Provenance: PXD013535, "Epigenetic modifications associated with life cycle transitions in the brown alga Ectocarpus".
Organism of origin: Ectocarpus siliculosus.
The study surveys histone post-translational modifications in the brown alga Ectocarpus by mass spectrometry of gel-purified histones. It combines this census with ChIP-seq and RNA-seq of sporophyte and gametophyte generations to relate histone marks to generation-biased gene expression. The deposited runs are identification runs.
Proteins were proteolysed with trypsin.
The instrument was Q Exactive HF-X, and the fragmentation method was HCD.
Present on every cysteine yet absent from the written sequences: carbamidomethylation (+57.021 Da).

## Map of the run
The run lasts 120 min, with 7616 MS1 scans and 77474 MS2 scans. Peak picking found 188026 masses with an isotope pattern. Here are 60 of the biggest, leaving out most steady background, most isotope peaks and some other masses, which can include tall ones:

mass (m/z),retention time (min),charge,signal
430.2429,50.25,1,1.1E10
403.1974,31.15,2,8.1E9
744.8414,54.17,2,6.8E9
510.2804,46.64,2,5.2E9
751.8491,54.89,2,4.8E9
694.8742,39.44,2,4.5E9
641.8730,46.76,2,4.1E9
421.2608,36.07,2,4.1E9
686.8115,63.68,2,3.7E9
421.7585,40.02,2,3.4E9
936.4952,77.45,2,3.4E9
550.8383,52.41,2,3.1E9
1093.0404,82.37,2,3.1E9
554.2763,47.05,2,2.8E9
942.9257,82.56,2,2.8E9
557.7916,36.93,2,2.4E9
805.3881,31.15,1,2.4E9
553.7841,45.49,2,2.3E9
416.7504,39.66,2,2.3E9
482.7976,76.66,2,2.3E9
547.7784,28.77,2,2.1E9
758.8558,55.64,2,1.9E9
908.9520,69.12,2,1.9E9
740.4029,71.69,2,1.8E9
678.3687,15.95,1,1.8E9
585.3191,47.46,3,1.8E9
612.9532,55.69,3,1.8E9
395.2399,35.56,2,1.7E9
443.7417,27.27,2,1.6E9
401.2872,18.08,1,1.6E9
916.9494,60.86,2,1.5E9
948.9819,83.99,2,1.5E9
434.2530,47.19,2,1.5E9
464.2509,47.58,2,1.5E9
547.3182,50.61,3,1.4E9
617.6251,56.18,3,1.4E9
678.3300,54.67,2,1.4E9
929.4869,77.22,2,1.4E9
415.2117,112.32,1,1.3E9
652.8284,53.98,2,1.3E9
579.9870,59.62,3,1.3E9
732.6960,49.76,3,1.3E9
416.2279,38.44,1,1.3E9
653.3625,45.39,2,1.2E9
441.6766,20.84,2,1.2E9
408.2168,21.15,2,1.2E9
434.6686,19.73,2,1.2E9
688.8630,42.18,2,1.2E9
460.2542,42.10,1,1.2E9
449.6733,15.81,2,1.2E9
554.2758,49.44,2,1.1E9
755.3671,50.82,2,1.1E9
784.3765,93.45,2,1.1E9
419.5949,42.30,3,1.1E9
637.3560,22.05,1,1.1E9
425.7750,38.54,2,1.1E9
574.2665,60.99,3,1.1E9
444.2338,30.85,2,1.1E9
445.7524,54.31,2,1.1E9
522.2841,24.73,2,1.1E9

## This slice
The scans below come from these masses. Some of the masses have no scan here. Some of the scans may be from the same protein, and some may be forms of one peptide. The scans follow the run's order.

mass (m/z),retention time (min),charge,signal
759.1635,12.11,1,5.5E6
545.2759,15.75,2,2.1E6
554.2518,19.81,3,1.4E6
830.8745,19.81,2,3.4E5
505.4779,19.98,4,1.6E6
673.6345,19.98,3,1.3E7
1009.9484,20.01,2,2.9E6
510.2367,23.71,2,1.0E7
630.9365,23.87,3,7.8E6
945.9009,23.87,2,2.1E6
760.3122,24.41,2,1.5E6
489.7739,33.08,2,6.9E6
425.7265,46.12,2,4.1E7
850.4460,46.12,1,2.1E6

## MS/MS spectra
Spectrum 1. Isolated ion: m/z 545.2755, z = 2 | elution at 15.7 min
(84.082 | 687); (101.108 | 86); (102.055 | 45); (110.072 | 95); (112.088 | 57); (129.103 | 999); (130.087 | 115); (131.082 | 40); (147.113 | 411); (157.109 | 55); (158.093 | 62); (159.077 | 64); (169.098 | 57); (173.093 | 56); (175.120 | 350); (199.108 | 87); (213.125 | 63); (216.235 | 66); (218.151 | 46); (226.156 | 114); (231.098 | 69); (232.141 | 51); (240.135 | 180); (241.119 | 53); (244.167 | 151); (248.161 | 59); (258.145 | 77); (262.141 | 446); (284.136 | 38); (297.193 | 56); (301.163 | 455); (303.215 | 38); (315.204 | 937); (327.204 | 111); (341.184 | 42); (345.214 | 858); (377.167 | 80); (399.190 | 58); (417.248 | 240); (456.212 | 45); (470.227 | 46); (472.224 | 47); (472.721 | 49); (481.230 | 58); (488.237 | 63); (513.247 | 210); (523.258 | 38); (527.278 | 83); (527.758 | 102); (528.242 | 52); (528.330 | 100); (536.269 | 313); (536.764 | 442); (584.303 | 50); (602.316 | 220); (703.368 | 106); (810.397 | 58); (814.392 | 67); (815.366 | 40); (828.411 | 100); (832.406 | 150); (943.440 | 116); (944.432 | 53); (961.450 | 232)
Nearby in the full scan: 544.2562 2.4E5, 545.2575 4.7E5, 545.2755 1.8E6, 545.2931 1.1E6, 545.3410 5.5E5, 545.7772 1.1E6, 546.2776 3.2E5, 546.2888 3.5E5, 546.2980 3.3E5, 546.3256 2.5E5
Annotated peaks: 129.10: y1-H2O; 84.08: imm(K-NH3); 262.14: y2; 536.76: prec-NH3²⁺; 147.11: y1; 536.27: prec-H2O²⁺; 961.45: y8; 602.32: y5; 240.14: b2-H2O; 832.41: y7; 943.44: b8; 130.09: y1-NH3; 327.20: internal TPK; 703.37: y6; 828.41: b7; 101.11: a1; 377.17: y3; 258.15: b2; 814.39: y7-H2O; 488.24: b4; 810.40: b7-H2O; 481.23: y8²⁺; 944.43: y8-NH3; 241.12: b2-NH3; 584.30: y5-H2O; 472.72: b8²⁺ iso1; 472.22: b8²⁺; 470.23: b4-H2O; 456.21: internal PKDD; 102.06: imm(E); 341.18: internal PKD
Top hit: KEETPKDDK [99%]

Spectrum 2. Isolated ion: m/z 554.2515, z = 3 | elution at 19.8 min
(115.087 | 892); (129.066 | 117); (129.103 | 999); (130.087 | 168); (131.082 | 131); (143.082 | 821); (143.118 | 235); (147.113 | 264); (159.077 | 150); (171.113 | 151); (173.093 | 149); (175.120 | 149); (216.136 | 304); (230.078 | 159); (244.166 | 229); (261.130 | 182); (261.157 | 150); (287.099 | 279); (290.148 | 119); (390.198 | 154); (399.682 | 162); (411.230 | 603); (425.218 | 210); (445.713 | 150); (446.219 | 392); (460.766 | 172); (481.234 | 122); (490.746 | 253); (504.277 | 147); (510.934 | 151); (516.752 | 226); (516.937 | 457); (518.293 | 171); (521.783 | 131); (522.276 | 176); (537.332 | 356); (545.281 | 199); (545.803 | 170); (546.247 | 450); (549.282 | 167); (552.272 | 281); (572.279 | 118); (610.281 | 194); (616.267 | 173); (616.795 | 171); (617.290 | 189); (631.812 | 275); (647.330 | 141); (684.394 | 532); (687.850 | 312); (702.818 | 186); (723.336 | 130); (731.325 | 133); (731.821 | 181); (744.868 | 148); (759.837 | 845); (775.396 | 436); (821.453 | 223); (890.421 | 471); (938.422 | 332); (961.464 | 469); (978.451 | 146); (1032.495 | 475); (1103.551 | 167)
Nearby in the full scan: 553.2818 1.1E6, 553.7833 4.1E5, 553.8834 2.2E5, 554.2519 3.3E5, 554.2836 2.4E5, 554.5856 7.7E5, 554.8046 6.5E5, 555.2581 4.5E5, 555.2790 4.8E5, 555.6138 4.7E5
Annotated peaks: 129.10: y1-H2O; 115.09: a2; 759.84: y17²⁺; 143.08: b2; 1032.50: y11; 890.42: y9; 961.46: y10; 775.40: y8; 552.27: y12²⁺; 287.10: internal GGGD; 147.11: y1; 516.75: y11²⁺; 702.82: y15²⁺; 731.82: y16²⁺ iso1; 518.29: y5; 616.80: y13²⁺; 130.09: y1-NH3; 1103.55: y12; 230.08: internal GGD; 390.20: y4; 261.16: y3; 445.71: y9²⁺; 647.33: y6; 731.33: y16²⁺; 131.08: y3²⁺; 481.23: y10²⁺; 129.07: internal AG
Top hit: AAGGGDEAAADGAEKEGGK [99%]

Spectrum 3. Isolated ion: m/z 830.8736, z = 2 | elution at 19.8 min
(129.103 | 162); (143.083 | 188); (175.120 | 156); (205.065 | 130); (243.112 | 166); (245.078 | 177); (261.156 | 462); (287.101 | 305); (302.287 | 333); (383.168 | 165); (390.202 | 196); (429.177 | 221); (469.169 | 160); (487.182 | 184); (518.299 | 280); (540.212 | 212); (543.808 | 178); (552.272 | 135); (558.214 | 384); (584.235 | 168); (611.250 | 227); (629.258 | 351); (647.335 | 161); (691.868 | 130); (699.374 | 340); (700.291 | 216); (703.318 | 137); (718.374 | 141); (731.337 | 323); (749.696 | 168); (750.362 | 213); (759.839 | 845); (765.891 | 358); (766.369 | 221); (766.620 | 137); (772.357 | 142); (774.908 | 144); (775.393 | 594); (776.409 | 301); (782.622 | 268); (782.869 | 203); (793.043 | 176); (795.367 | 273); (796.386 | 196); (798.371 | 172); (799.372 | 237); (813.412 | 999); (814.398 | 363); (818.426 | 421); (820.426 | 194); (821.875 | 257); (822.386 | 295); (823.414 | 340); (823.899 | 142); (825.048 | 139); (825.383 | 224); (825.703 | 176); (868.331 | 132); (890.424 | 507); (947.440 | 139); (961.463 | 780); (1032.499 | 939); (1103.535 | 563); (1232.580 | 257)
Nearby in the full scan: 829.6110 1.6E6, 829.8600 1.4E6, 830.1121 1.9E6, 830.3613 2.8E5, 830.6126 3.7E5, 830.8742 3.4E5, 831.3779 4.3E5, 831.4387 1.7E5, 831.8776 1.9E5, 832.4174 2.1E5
The same neutral mass as scan 2, at another charge and at about the same time. The peaks in common include that scan's y8, y9, y10, y11, y12, y12²⁺, y16²⁺ and y17²⁺.
Annotated peaks: 1032.50: y11; 759.84: y17²⁺; 961.46: y10; 775.39: y8; 1103.54: y12; 890.42: y9; 261.16: y3; 558.21: b7; 629.26: b8; 731.34: y16²⁺; 287.10: internal GGGD; 518.30: y5; 795.37: y18²⁺; 1232.58: y13; 821.88: prec-H2O²⁺; 611.25: b8-H2O; 429.18: b6; 700.29: b9; 540.21: b7-H2O; 390.20: y4; 143.08: b2; 245.08: internal DE; 243.11: internal AGGG; 129.10: y1-H2O; 647.34: y6; 718.37: y7; 552.27: y12²⁺; 868.33: b11-H2O
Top hit: AAGGGDEAAADGAEKEGGK [99%]

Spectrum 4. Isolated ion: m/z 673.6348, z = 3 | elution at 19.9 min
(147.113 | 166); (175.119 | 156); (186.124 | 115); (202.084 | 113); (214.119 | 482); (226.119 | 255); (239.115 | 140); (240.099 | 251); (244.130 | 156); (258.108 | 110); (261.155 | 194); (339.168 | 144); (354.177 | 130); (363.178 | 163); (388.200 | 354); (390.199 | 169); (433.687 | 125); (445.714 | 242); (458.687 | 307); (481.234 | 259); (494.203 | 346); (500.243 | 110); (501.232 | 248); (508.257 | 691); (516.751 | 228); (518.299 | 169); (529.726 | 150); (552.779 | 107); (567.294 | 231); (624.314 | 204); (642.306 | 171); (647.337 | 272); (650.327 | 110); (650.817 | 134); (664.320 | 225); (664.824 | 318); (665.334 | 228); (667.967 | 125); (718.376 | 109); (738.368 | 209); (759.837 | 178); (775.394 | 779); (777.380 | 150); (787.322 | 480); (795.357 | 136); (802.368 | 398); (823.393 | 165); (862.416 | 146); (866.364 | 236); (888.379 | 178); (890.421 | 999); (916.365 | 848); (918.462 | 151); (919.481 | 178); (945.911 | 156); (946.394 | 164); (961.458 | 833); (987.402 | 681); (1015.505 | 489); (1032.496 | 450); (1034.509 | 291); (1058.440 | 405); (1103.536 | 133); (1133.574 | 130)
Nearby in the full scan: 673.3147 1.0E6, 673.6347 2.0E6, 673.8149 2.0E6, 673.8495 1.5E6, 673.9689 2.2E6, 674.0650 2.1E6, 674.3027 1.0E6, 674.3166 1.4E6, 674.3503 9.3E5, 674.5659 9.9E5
Relative to scan 2, the neutral mass is about 358.15 Da heavier. Shared peaks include that scan's y9, y9²⁺, y10, y10²⁺, y11, y11²⁺, y12 and y17²⁺. Moved by the same mass: that scan's b2 to 501.23 (b5 here).
Annotated peaks: 890.42: y9; 916.37: b10; 961.46: y10; 775.39: y8; 987.40: b11; 214.12: internal AAA; 787.32: b9; 1032.50: y11; 1058.44: b12; 388.20: y8²⁺; 494.20: b11²⁺; 458.69: b10²⁺; 647.34: y6; 481.23: y10²⁺; 226.12: b2-H2O; 501.23: b5; 445.71: y9²⁺; 516.75: y11²⁺; 261.16: y3; 888.38: y20²⁺; 759.84: y17²⁺; 518.30: y5; 390.20: y4; 147.11: y1; 244.13: b2; 945.91: y21²⁺; 529.73: b12²⁺; 795.36: y18²⁺; 1103.54: y12; 667.97: prec-NH3³⁺; 186.12: y2-H2O; 258.11: internal DAA; 718.38: y7
Top hit: KDDAAGGGDEAAADGAEKEGGK [99%]

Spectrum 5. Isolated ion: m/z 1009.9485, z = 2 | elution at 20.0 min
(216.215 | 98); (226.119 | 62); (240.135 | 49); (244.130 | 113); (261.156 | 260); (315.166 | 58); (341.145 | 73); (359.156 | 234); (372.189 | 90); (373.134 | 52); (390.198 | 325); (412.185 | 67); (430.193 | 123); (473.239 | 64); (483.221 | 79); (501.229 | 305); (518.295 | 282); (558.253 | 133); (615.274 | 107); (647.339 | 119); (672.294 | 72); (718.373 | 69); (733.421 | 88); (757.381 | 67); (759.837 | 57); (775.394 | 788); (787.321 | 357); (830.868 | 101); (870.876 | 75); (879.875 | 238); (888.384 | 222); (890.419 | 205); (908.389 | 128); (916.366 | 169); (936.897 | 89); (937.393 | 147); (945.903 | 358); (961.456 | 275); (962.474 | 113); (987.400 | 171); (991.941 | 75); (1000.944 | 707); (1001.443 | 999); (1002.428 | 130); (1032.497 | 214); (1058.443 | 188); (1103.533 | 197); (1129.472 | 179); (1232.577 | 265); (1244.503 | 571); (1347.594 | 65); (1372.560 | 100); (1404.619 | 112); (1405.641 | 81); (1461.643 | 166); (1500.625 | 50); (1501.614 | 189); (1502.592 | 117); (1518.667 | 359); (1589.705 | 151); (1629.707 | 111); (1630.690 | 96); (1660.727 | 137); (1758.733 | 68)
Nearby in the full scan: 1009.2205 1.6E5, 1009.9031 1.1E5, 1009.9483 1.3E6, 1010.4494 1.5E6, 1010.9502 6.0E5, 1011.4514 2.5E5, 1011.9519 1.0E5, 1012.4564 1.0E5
Same neutral mass as scan 4, at another charge and at about the same time. The peaks in common include scan 4's y8, y9, y10, y11, y12, y17²⁺, y20²⁺ and y21²⁺.
Annotated peaks: 1001.44: prec-NH3²⁺; 775.39: y8; 1000.94: prec-H2O²⁺; 1244.50: b14; 1518.67: y17; 945.90: y21²⁺; 787.32: b9; 390.20: y4; 501.23: b5; 518.30: y5; 961.46: y10; 1232.58: y13; 261.16: y3; 879.88: b19²⁺; 359.16: b3; 888.38: y20²⁺; 1032.50: y11; 890.42: y9; 1103.53: y12; 1501.61: b17; 1058.44: b12; 1129.47: b13; 987.40: b11; 916.37: b10; 1461.64: y16; 1589.71: y18; 937.39: y21-NH3²⁺; 1660.73: y19; 558.25: b6; 908.39: b20²⁺; 430.19: b4; 647.34: y6; 244.13: b2; 1404.62: y15; 1629.71: b18; 615.27: b7; 830.87: y19²⁺; 1372.56: b16; 372.19: y4-H2O; 936.90: b21²⁺; 483.22: b5-H2O; 870.88: b19-H2O²⁺; 341.15: b3-H2O; 672.29: b8; 718.37: y7; 1758.73: b19; 757.38: y8-H2O; 412.19: b4-H2O; 1347.59: y14; 473.24: a5; 226.12: b2-H2O; 315.17: internal KEG; 759.84: y17²⁺; 373.13: internal DDAA
Top hit: KDDAAGGGDEAAADGAEKEGGK [99%]

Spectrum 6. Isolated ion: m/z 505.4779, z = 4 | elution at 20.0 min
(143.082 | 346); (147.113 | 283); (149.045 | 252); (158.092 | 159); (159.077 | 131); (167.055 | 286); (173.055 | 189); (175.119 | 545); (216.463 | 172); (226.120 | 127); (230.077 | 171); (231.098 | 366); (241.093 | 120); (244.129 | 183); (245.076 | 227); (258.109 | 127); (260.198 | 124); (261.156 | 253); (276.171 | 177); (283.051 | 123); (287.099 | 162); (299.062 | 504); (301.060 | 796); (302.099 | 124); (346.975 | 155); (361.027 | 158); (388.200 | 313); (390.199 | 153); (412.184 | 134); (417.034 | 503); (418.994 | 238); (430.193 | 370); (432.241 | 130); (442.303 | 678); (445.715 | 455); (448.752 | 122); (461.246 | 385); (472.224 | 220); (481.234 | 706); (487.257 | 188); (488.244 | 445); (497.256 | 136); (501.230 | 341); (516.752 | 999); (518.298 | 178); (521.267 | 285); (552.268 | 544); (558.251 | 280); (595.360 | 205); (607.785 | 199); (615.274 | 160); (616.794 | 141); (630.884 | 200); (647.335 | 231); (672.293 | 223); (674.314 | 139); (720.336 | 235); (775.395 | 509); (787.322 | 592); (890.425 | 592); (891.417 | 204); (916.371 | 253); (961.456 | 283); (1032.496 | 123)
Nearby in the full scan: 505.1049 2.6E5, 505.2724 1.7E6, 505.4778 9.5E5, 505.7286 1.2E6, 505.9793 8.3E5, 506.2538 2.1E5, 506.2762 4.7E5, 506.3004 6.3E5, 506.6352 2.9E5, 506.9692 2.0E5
The same neutral mass as scan 5, in a different charge state and at about the same time. Shared peaks include that scan's y3, y4, y5, y6, y8, y9, y10 and y11.
Annotated peaks: 516.75: y11²⁺; 481.23: y10²⁺; 890.43: y9; 787.32: b9; 552.27: y12²⁺; 775.40: y8; 445.72: y9²⁺; 430.19: b4; 143.08: internal AA; 501.23: b5; 388.20: y8²⁺; 961.46: y10; 147.11: y1; 558.25: b6; 261.16: y3; 916.37: b10; 647.34: y6; 245.08: internal DE; 672.29: b8; 472.22: y10-H2O²⁺; 607.79: y13-H2O²⁺; 173.06: internal GD; 244.13: b2; 518.30: y5; 230.08: internal GGD; 287.10: internal GGGD; 615.27: b7; 390.20: y4; 616.79: y13²⁺; 412.18: b4-H2O; 226.12: b2-H2O; 258.11: internal DAA; 302.10: internal DDA; 1032.50: y11
Top hit: KDDAAGGGDEAAADGAEKEGGK [99%]

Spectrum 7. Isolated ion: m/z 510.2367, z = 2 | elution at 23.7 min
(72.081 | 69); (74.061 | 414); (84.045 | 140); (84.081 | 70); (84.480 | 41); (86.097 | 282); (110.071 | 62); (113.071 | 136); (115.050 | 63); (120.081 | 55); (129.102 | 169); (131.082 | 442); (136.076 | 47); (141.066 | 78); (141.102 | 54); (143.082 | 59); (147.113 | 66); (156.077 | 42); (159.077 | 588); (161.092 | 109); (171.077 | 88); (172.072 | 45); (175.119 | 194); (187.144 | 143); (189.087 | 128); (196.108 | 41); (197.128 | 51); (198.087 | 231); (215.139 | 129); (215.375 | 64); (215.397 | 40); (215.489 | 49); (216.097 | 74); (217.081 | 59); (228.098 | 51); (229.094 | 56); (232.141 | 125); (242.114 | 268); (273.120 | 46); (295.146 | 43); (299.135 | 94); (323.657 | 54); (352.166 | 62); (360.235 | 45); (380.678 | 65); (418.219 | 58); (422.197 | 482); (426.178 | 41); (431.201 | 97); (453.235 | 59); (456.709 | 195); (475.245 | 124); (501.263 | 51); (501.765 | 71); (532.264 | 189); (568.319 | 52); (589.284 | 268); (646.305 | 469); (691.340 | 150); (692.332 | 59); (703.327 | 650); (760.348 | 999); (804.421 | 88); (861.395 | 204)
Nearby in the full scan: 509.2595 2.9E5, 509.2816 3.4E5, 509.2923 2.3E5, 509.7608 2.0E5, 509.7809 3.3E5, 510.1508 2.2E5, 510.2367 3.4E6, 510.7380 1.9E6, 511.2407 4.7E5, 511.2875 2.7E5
Annotated peaks: 760.35: y9; 703.33: y8; 159.08: b2; 422.20: y10-H2O²⁺; 646.31: y7; 131.08: a2; 74.06: imm(T); 242.11: b3-H2O; 589.28: y6; 198.09: internal TGG-H2O; 861.40: y10; 175.12: y1; 532.26: y5; 189.09: internal ST; 232.14: y2; 475.25: y4; 161.09: internal ST-CO; 431.20: y10²⁺; 299.14: b4-H2O; 171.08: internal ST-H2O; 141.07: b2-H2O; 216.10: internal TGG; 380.68: y9²⁺; 115.05: internal GG; 352.17: y8²⁺; 418.22: y3; 229.09: internal GGGG; 323.66: y7²⁺; 273.12: internal TGGG; 172.07: internal GGG; 295.15: y6²⁺
Top hit: ASTGGGGGGWGR [99%]

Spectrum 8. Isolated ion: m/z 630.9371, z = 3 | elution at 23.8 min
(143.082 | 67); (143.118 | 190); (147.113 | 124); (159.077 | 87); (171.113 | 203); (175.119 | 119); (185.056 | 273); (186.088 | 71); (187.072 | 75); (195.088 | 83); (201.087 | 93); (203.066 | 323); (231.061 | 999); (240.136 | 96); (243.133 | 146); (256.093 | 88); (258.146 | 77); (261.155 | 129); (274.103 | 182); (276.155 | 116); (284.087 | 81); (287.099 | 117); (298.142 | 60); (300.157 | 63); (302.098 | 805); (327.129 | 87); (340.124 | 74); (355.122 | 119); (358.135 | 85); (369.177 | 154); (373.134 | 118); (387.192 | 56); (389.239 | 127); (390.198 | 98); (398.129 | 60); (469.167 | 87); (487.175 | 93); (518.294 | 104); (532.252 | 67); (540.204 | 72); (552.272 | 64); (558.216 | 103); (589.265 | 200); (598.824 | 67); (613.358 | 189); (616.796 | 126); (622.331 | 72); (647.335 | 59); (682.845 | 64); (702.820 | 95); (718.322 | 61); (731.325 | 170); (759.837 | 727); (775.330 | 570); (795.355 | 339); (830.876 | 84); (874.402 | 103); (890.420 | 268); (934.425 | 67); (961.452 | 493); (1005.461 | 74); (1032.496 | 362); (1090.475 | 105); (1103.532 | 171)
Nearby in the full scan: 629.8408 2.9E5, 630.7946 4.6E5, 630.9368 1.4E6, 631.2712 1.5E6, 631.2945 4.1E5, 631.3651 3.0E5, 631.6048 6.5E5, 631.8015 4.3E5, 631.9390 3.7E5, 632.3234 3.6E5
Compared with scan 5, the neutral mass is about 128.09 Da lighter. The peaks in common include scan 5's y5, y6, y9, y10, y11, y12, y17²⁺ and y19²⁺. Moved by the same mass: scan 5's b3 to 231.06 (b2 here), b4 to 302.10 (b3 here), b5 to 373.13 (b4 here), b7 to 487.18 (b6 here).
Annotated peaks: 231.06: b2; 302.10: b3; 759.84: y17²⁺; 961.45: y10; 1032.50: y11; 795.36: y18²⁺; 203.07: a2; 890.42: y9; 274.10: a3; 1103.53: y12; 731.33: y16²⁺; 261.16: y3; 616.80: y13²⁺; 147.11: y1; 355.12: b4-H2O; 373.13: b4; 287.10: internal GGGD; 518.29: y5; 390.20: y4; 240.14: internal EK-H2O; 702.82: y15²⁺; 201.09: internal EA; 487.18: b6; 159.08: internal DA-CO; 469.17: b6-H2O; 830.88: y19²⁺; 284.09: b3-H2O; 258.15: internal EK; 187.07: internal DA; 186.09: internal AGG; 143.08: internal AA; 552.27: y12²⁺; 647.34: y6
Top hit: DDAAGGGDEAAADGAEKEGGK [99%]

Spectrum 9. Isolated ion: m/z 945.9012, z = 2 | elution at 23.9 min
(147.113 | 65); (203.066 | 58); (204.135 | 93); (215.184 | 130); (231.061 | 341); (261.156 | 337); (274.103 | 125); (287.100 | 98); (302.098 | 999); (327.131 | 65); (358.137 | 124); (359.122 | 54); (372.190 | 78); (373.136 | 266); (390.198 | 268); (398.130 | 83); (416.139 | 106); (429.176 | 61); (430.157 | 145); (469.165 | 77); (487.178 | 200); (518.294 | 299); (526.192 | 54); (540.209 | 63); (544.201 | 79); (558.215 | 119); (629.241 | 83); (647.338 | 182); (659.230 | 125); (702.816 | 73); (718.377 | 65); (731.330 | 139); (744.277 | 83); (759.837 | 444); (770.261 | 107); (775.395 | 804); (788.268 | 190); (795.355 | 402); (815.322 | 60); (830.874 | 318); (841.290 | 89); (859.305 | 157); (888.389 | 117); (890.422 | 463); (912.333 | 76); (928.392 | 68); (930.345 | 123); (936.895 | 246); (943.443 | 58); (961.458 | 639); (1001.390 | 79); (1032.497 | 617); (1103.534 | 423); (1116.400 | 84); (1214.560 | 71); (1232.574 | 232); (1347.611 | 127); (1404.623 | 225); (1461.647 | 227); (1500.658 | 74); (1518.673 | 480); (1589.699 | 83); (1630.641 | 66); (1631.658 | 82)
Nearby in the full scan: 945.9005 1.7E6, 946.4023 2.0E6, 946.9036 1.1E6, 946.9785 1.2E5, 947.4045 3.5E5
Same neutral mass as scan 8, in a different charge state and at about the same time. The peaks in common include scan 8's y10, y11, y12, y15²⁺, y16²⁺, y17²⁺, y18²⁺ and y19²⁺.
Annotated peaks: 302.10: b3; 775.40: y8; 961.46: y10; 1032.50: y11; 1518.67: y17; 890.42: y9; 759.84: y17²⁺; 1103.53: y12; 795.36: y18²⁺; 231.06: b2; 261.16: y3; 830.87: y19²⁺; 518.29: y5; 390.20: y4; 373.14: b4; 936.90: prec-H2O²⁺; 1232.57: y13; 1461.65: y16; 1404.62: y15; 487.18: b6; 788.27: b9; 647.34: y6; 859.31: b10; 430.16: b5; 731.33: y16²⁺; 1347.61: y14; 659.23: b8; 274.10: a3; 930.35: b11; 888.39: y20²⁺; 770.26: b9-H2O; 287.10: internal GGGD; 204.14: y2; 841.29: b10-H2O; 1116.40: b13; 1589.70: y18; 1001.39: b12; 544.20: b7; 372.19: y4-H2O; 469.17: b6-H2O; 912.33: b11-H2O; 1500.66: y17-H2O; 702.82: y15²⁺; 1214.56: y13-H2O; 1630.64: b18; 147.11: y1; 718.38: y7; 943.44: y10-H2O; 203.07: a2; 359.12: internal GGDE; 526.19: b7-H2O
Top hit: DDAAGGGDEAAADGAEKEGGK [99%]

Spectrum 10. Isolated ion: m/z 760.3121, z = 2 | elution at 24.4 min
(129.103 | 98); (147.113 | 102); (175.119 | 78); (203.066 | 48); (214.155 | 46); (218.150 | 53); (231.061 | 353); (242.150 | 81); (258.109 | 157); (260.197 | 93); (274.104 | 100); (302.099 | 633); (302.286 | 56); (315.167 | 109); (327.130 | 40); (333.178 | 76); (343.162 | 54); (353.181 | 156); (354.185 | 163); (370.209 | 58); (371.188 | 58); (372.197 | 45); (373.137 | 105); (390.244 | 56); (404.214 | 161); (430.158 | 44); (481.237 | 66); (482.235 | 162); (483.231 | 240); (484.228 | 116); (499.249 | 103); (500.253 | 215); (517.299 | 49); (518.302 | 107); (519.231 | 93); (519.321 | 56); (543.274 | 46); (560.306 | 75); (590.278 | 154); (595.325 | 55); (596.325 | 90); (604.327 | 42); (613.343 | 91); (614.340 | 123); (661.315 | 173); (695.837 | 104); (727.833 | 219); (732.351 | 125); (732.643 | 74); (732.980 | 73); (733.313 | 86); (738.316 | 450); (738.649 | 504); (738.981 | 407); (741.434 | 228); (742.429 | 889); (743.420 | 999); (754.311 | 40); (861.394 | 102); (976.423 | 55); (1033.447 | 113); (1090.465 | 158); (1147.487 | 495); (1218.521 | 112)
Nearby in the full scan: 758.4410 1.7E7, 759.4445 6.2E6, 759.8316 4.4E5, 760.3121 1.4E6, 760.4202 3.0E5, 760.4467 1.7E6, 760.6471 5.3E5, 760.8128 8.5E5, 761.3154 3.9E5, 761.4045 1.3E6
Compared with scan 9, the neutral mass is about 371.18 Da lighter. Recurring here: scan 9's b2, b3, b4, b5 and y1. Moved by the same mass: that scan's y8 to 404.21 (y4 here), y10 to 590.28 (y6 here), y11 to 661.32 (y7 here), y12 to 732.35 (y8 here), y13 to 861.39 (y9 here).
Annotated peaks: 302.10: b3; 1147.49: y13; 231.06: b2; 661.32: y7; 404.21: y4; 1090.47: y12; 258.11: internal DAA; 590.28: y6; 732.35: y8; 1033.45: y11; 1218.52: y14; 373.14: b4; 147.11: y1; 861.39: y9; 274.10: a3; 129.10: y1-H2O; 976.42: y10; 343.16: internal EAAA; 203.07: a2; 430.16: b5
Top hit: DDAAGGGDEAAADGAEK [98%]

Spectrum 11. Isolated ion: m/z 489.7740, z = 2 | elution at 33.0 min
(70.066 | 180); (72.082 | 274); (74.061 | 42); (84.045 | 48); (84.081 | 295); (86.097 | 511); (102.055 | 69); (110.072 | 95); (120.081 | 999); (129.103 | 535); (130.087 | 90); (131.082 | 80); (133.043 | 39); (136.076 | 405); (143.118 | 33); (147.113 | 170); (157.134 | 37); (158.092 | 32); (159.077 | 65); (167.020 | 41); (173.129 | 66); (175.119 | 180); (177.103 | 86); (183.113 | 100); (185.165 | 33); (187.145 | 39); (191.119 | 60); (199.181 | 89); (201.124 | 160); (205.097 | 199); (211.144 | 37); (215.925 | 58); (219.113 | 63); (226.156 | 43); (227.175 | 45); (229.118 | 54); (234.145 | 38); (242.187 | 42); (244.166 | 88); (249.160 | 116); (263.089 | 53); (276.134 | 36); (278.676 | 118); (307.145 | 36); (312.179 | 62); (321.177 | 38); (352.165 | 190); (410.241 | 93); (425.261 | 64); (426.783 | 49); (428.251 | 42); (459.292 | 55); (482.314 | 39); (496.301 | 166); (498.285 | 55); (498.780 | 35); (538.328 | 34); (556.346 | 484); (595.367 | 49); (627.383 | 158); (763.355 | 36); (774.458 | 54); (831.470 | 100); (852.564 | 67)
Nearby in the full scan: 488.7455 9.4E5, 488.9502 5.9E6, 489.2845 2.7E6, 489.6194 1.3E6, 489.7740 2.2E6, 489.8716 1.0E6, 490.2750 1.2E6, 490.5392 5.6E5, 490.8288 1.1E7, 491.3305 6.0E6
Annotated peaks: 120.08: imm(F); 129.10: y1-H2O; 556.35: y5; 84.08: imm(K-NH3); 205.10: b2; 352.17: b3; 70.07: imm(P); 147.11: y1; 627.38: y6; 278.68: y5²⁺; 831.47: y8; 410.24: internal PPSK; 130.09: y1-NH3; 177.10: a2; 459.29: y4; 774.46: y7; 276.13: internal GFA
Top hit: FGFAPPSKK [99%]

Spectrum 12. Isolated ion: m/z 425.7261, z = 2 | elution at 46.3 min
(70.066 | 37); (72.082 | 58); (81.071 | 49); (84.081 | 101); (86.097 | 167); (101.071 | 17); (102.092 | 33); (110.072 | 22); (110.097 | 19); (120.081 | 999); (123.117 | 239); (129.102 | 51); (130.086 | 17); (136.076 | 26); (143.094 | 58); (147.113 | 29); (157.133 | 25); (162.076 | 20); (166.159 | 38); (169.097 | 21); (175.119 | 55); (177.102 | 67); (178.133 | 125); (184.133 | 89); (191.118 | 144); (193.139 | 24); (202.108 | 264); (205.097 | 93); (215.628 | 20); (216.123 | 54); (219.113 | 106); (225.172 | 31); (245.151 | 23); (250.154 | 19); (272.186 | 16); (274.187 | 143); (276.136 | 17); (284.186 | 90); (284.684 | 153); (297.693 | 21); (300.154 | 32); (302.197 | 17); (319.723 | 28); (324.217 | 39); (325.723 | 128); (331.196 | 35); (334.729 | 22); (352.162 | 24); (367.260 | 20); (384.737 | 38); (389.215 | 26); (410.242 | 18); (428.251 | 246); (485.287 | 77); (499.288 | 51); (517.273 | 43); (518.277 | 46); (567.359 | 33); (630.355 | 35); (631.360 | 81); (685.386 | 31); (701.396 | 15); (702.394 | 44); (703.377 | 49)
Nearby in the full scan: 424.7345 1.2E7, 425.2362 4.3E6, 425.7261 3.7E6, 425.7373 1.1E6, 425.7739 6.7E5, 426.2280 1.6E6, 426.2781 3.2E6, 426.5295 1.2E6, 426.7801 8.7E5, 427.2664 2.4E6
Against scan 11, the neutral mass is about 128.10 Da lighter. The peaks in common include scan 11's b2, b3 and y1. Shifted by that mass: that scan's y4 to 331.20 (y3 here), y5 to 428.25 (y4 here), y6 to 499.29 (y5 here), y8 to 703.38 (y7 here).
Annotated peaks: 120.08: imm(F); 428.25: y4; 84.08: imm(K-NH3); 205.10: b2; 177.10: a2; 129.10: y1-H2O; 499.29: y5; 703.38: y7; 70.07: imm(P); 331.20: y3; 147.11: y1; 352.16: b3; 410.24: y4-H2O; 276.14: internal GFA; 130.09: y1-NH3
Top hit: FGFAPPSK [99%]
Looks chimeric with: FALQDVR, charge 2, m/z 424.73; its peaks: 175.12: y1; 219.11: b2; 274.19: y2; 389.22: y3; 517.27: y4; 630.36: y5; 701.40: y6

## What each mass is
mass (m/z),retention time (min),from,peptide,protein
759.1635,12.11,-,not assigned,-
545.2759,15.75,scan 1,KEETPKDDK,NAD(P)-binding domain-containing protein (D7FIH3)
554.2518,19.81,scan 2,AAGGGDEAAADGAEKEGGK,NAD(P)-binding domain-containing protein (D7FIH3)
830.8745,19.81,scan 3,AAGGGDEAAADGAEKEGGK,NAD(P)-binding domain-containing protein (D7FIH3)
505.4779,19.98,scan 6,KDDAAGGGDEAAADGAEKEGGK,NAD(P)-binding domain-containing protein (D7FIH3)
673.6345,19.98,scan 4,KDDAAGGGDEAAADGAEKEGGK,NAD(P)-binding domain-containing protein (D7FIH3)
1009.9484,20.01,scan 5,KDDAAGGGDEAAADGAEKEGGK,NAD(P)-binding domain-containing protein (D7FIH3)
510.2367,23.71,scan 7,ASTGGGGGGWGR,NAD(P)-binding domain-containing protein (D7FIH3)
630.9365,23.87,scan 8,DDAAGGGDEAAADGAEKEGGK,NAD(P)-binding domain-containing protein (D7FIH3)
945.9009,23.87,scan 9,DDAAGGGDEAAADGAEKEGGK,NAD(P)-binding domain-containing protein (D7FIH3)
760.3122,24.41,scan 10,DDAAGGGDEAAADGAEK,NAD(P)-binding domain-containing protein (D7FIH3)
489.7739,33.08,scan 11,FGFAPPSKK,NAD(P)-binding domain-containing protein (D7FIH3)
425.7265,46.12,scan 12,FGFAPPSK,NAD(P)-binding domain-containing protein (D7FIH3)
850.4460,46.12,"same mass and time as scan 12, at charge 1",FGFAPPSK,NAD(P)-binding domain-containing protein (D7FIH3)

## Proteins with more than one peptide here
- Scans 1, 2, 3, 4, 5, 6, 7, 8, 9, 10, 11 and 12: 8 peptides of NAD(P)-binding domain-containing protein (Esi_0120_0054, D7FIH3). These scans cover residues 505-535 and 549-569 of its 928 residues.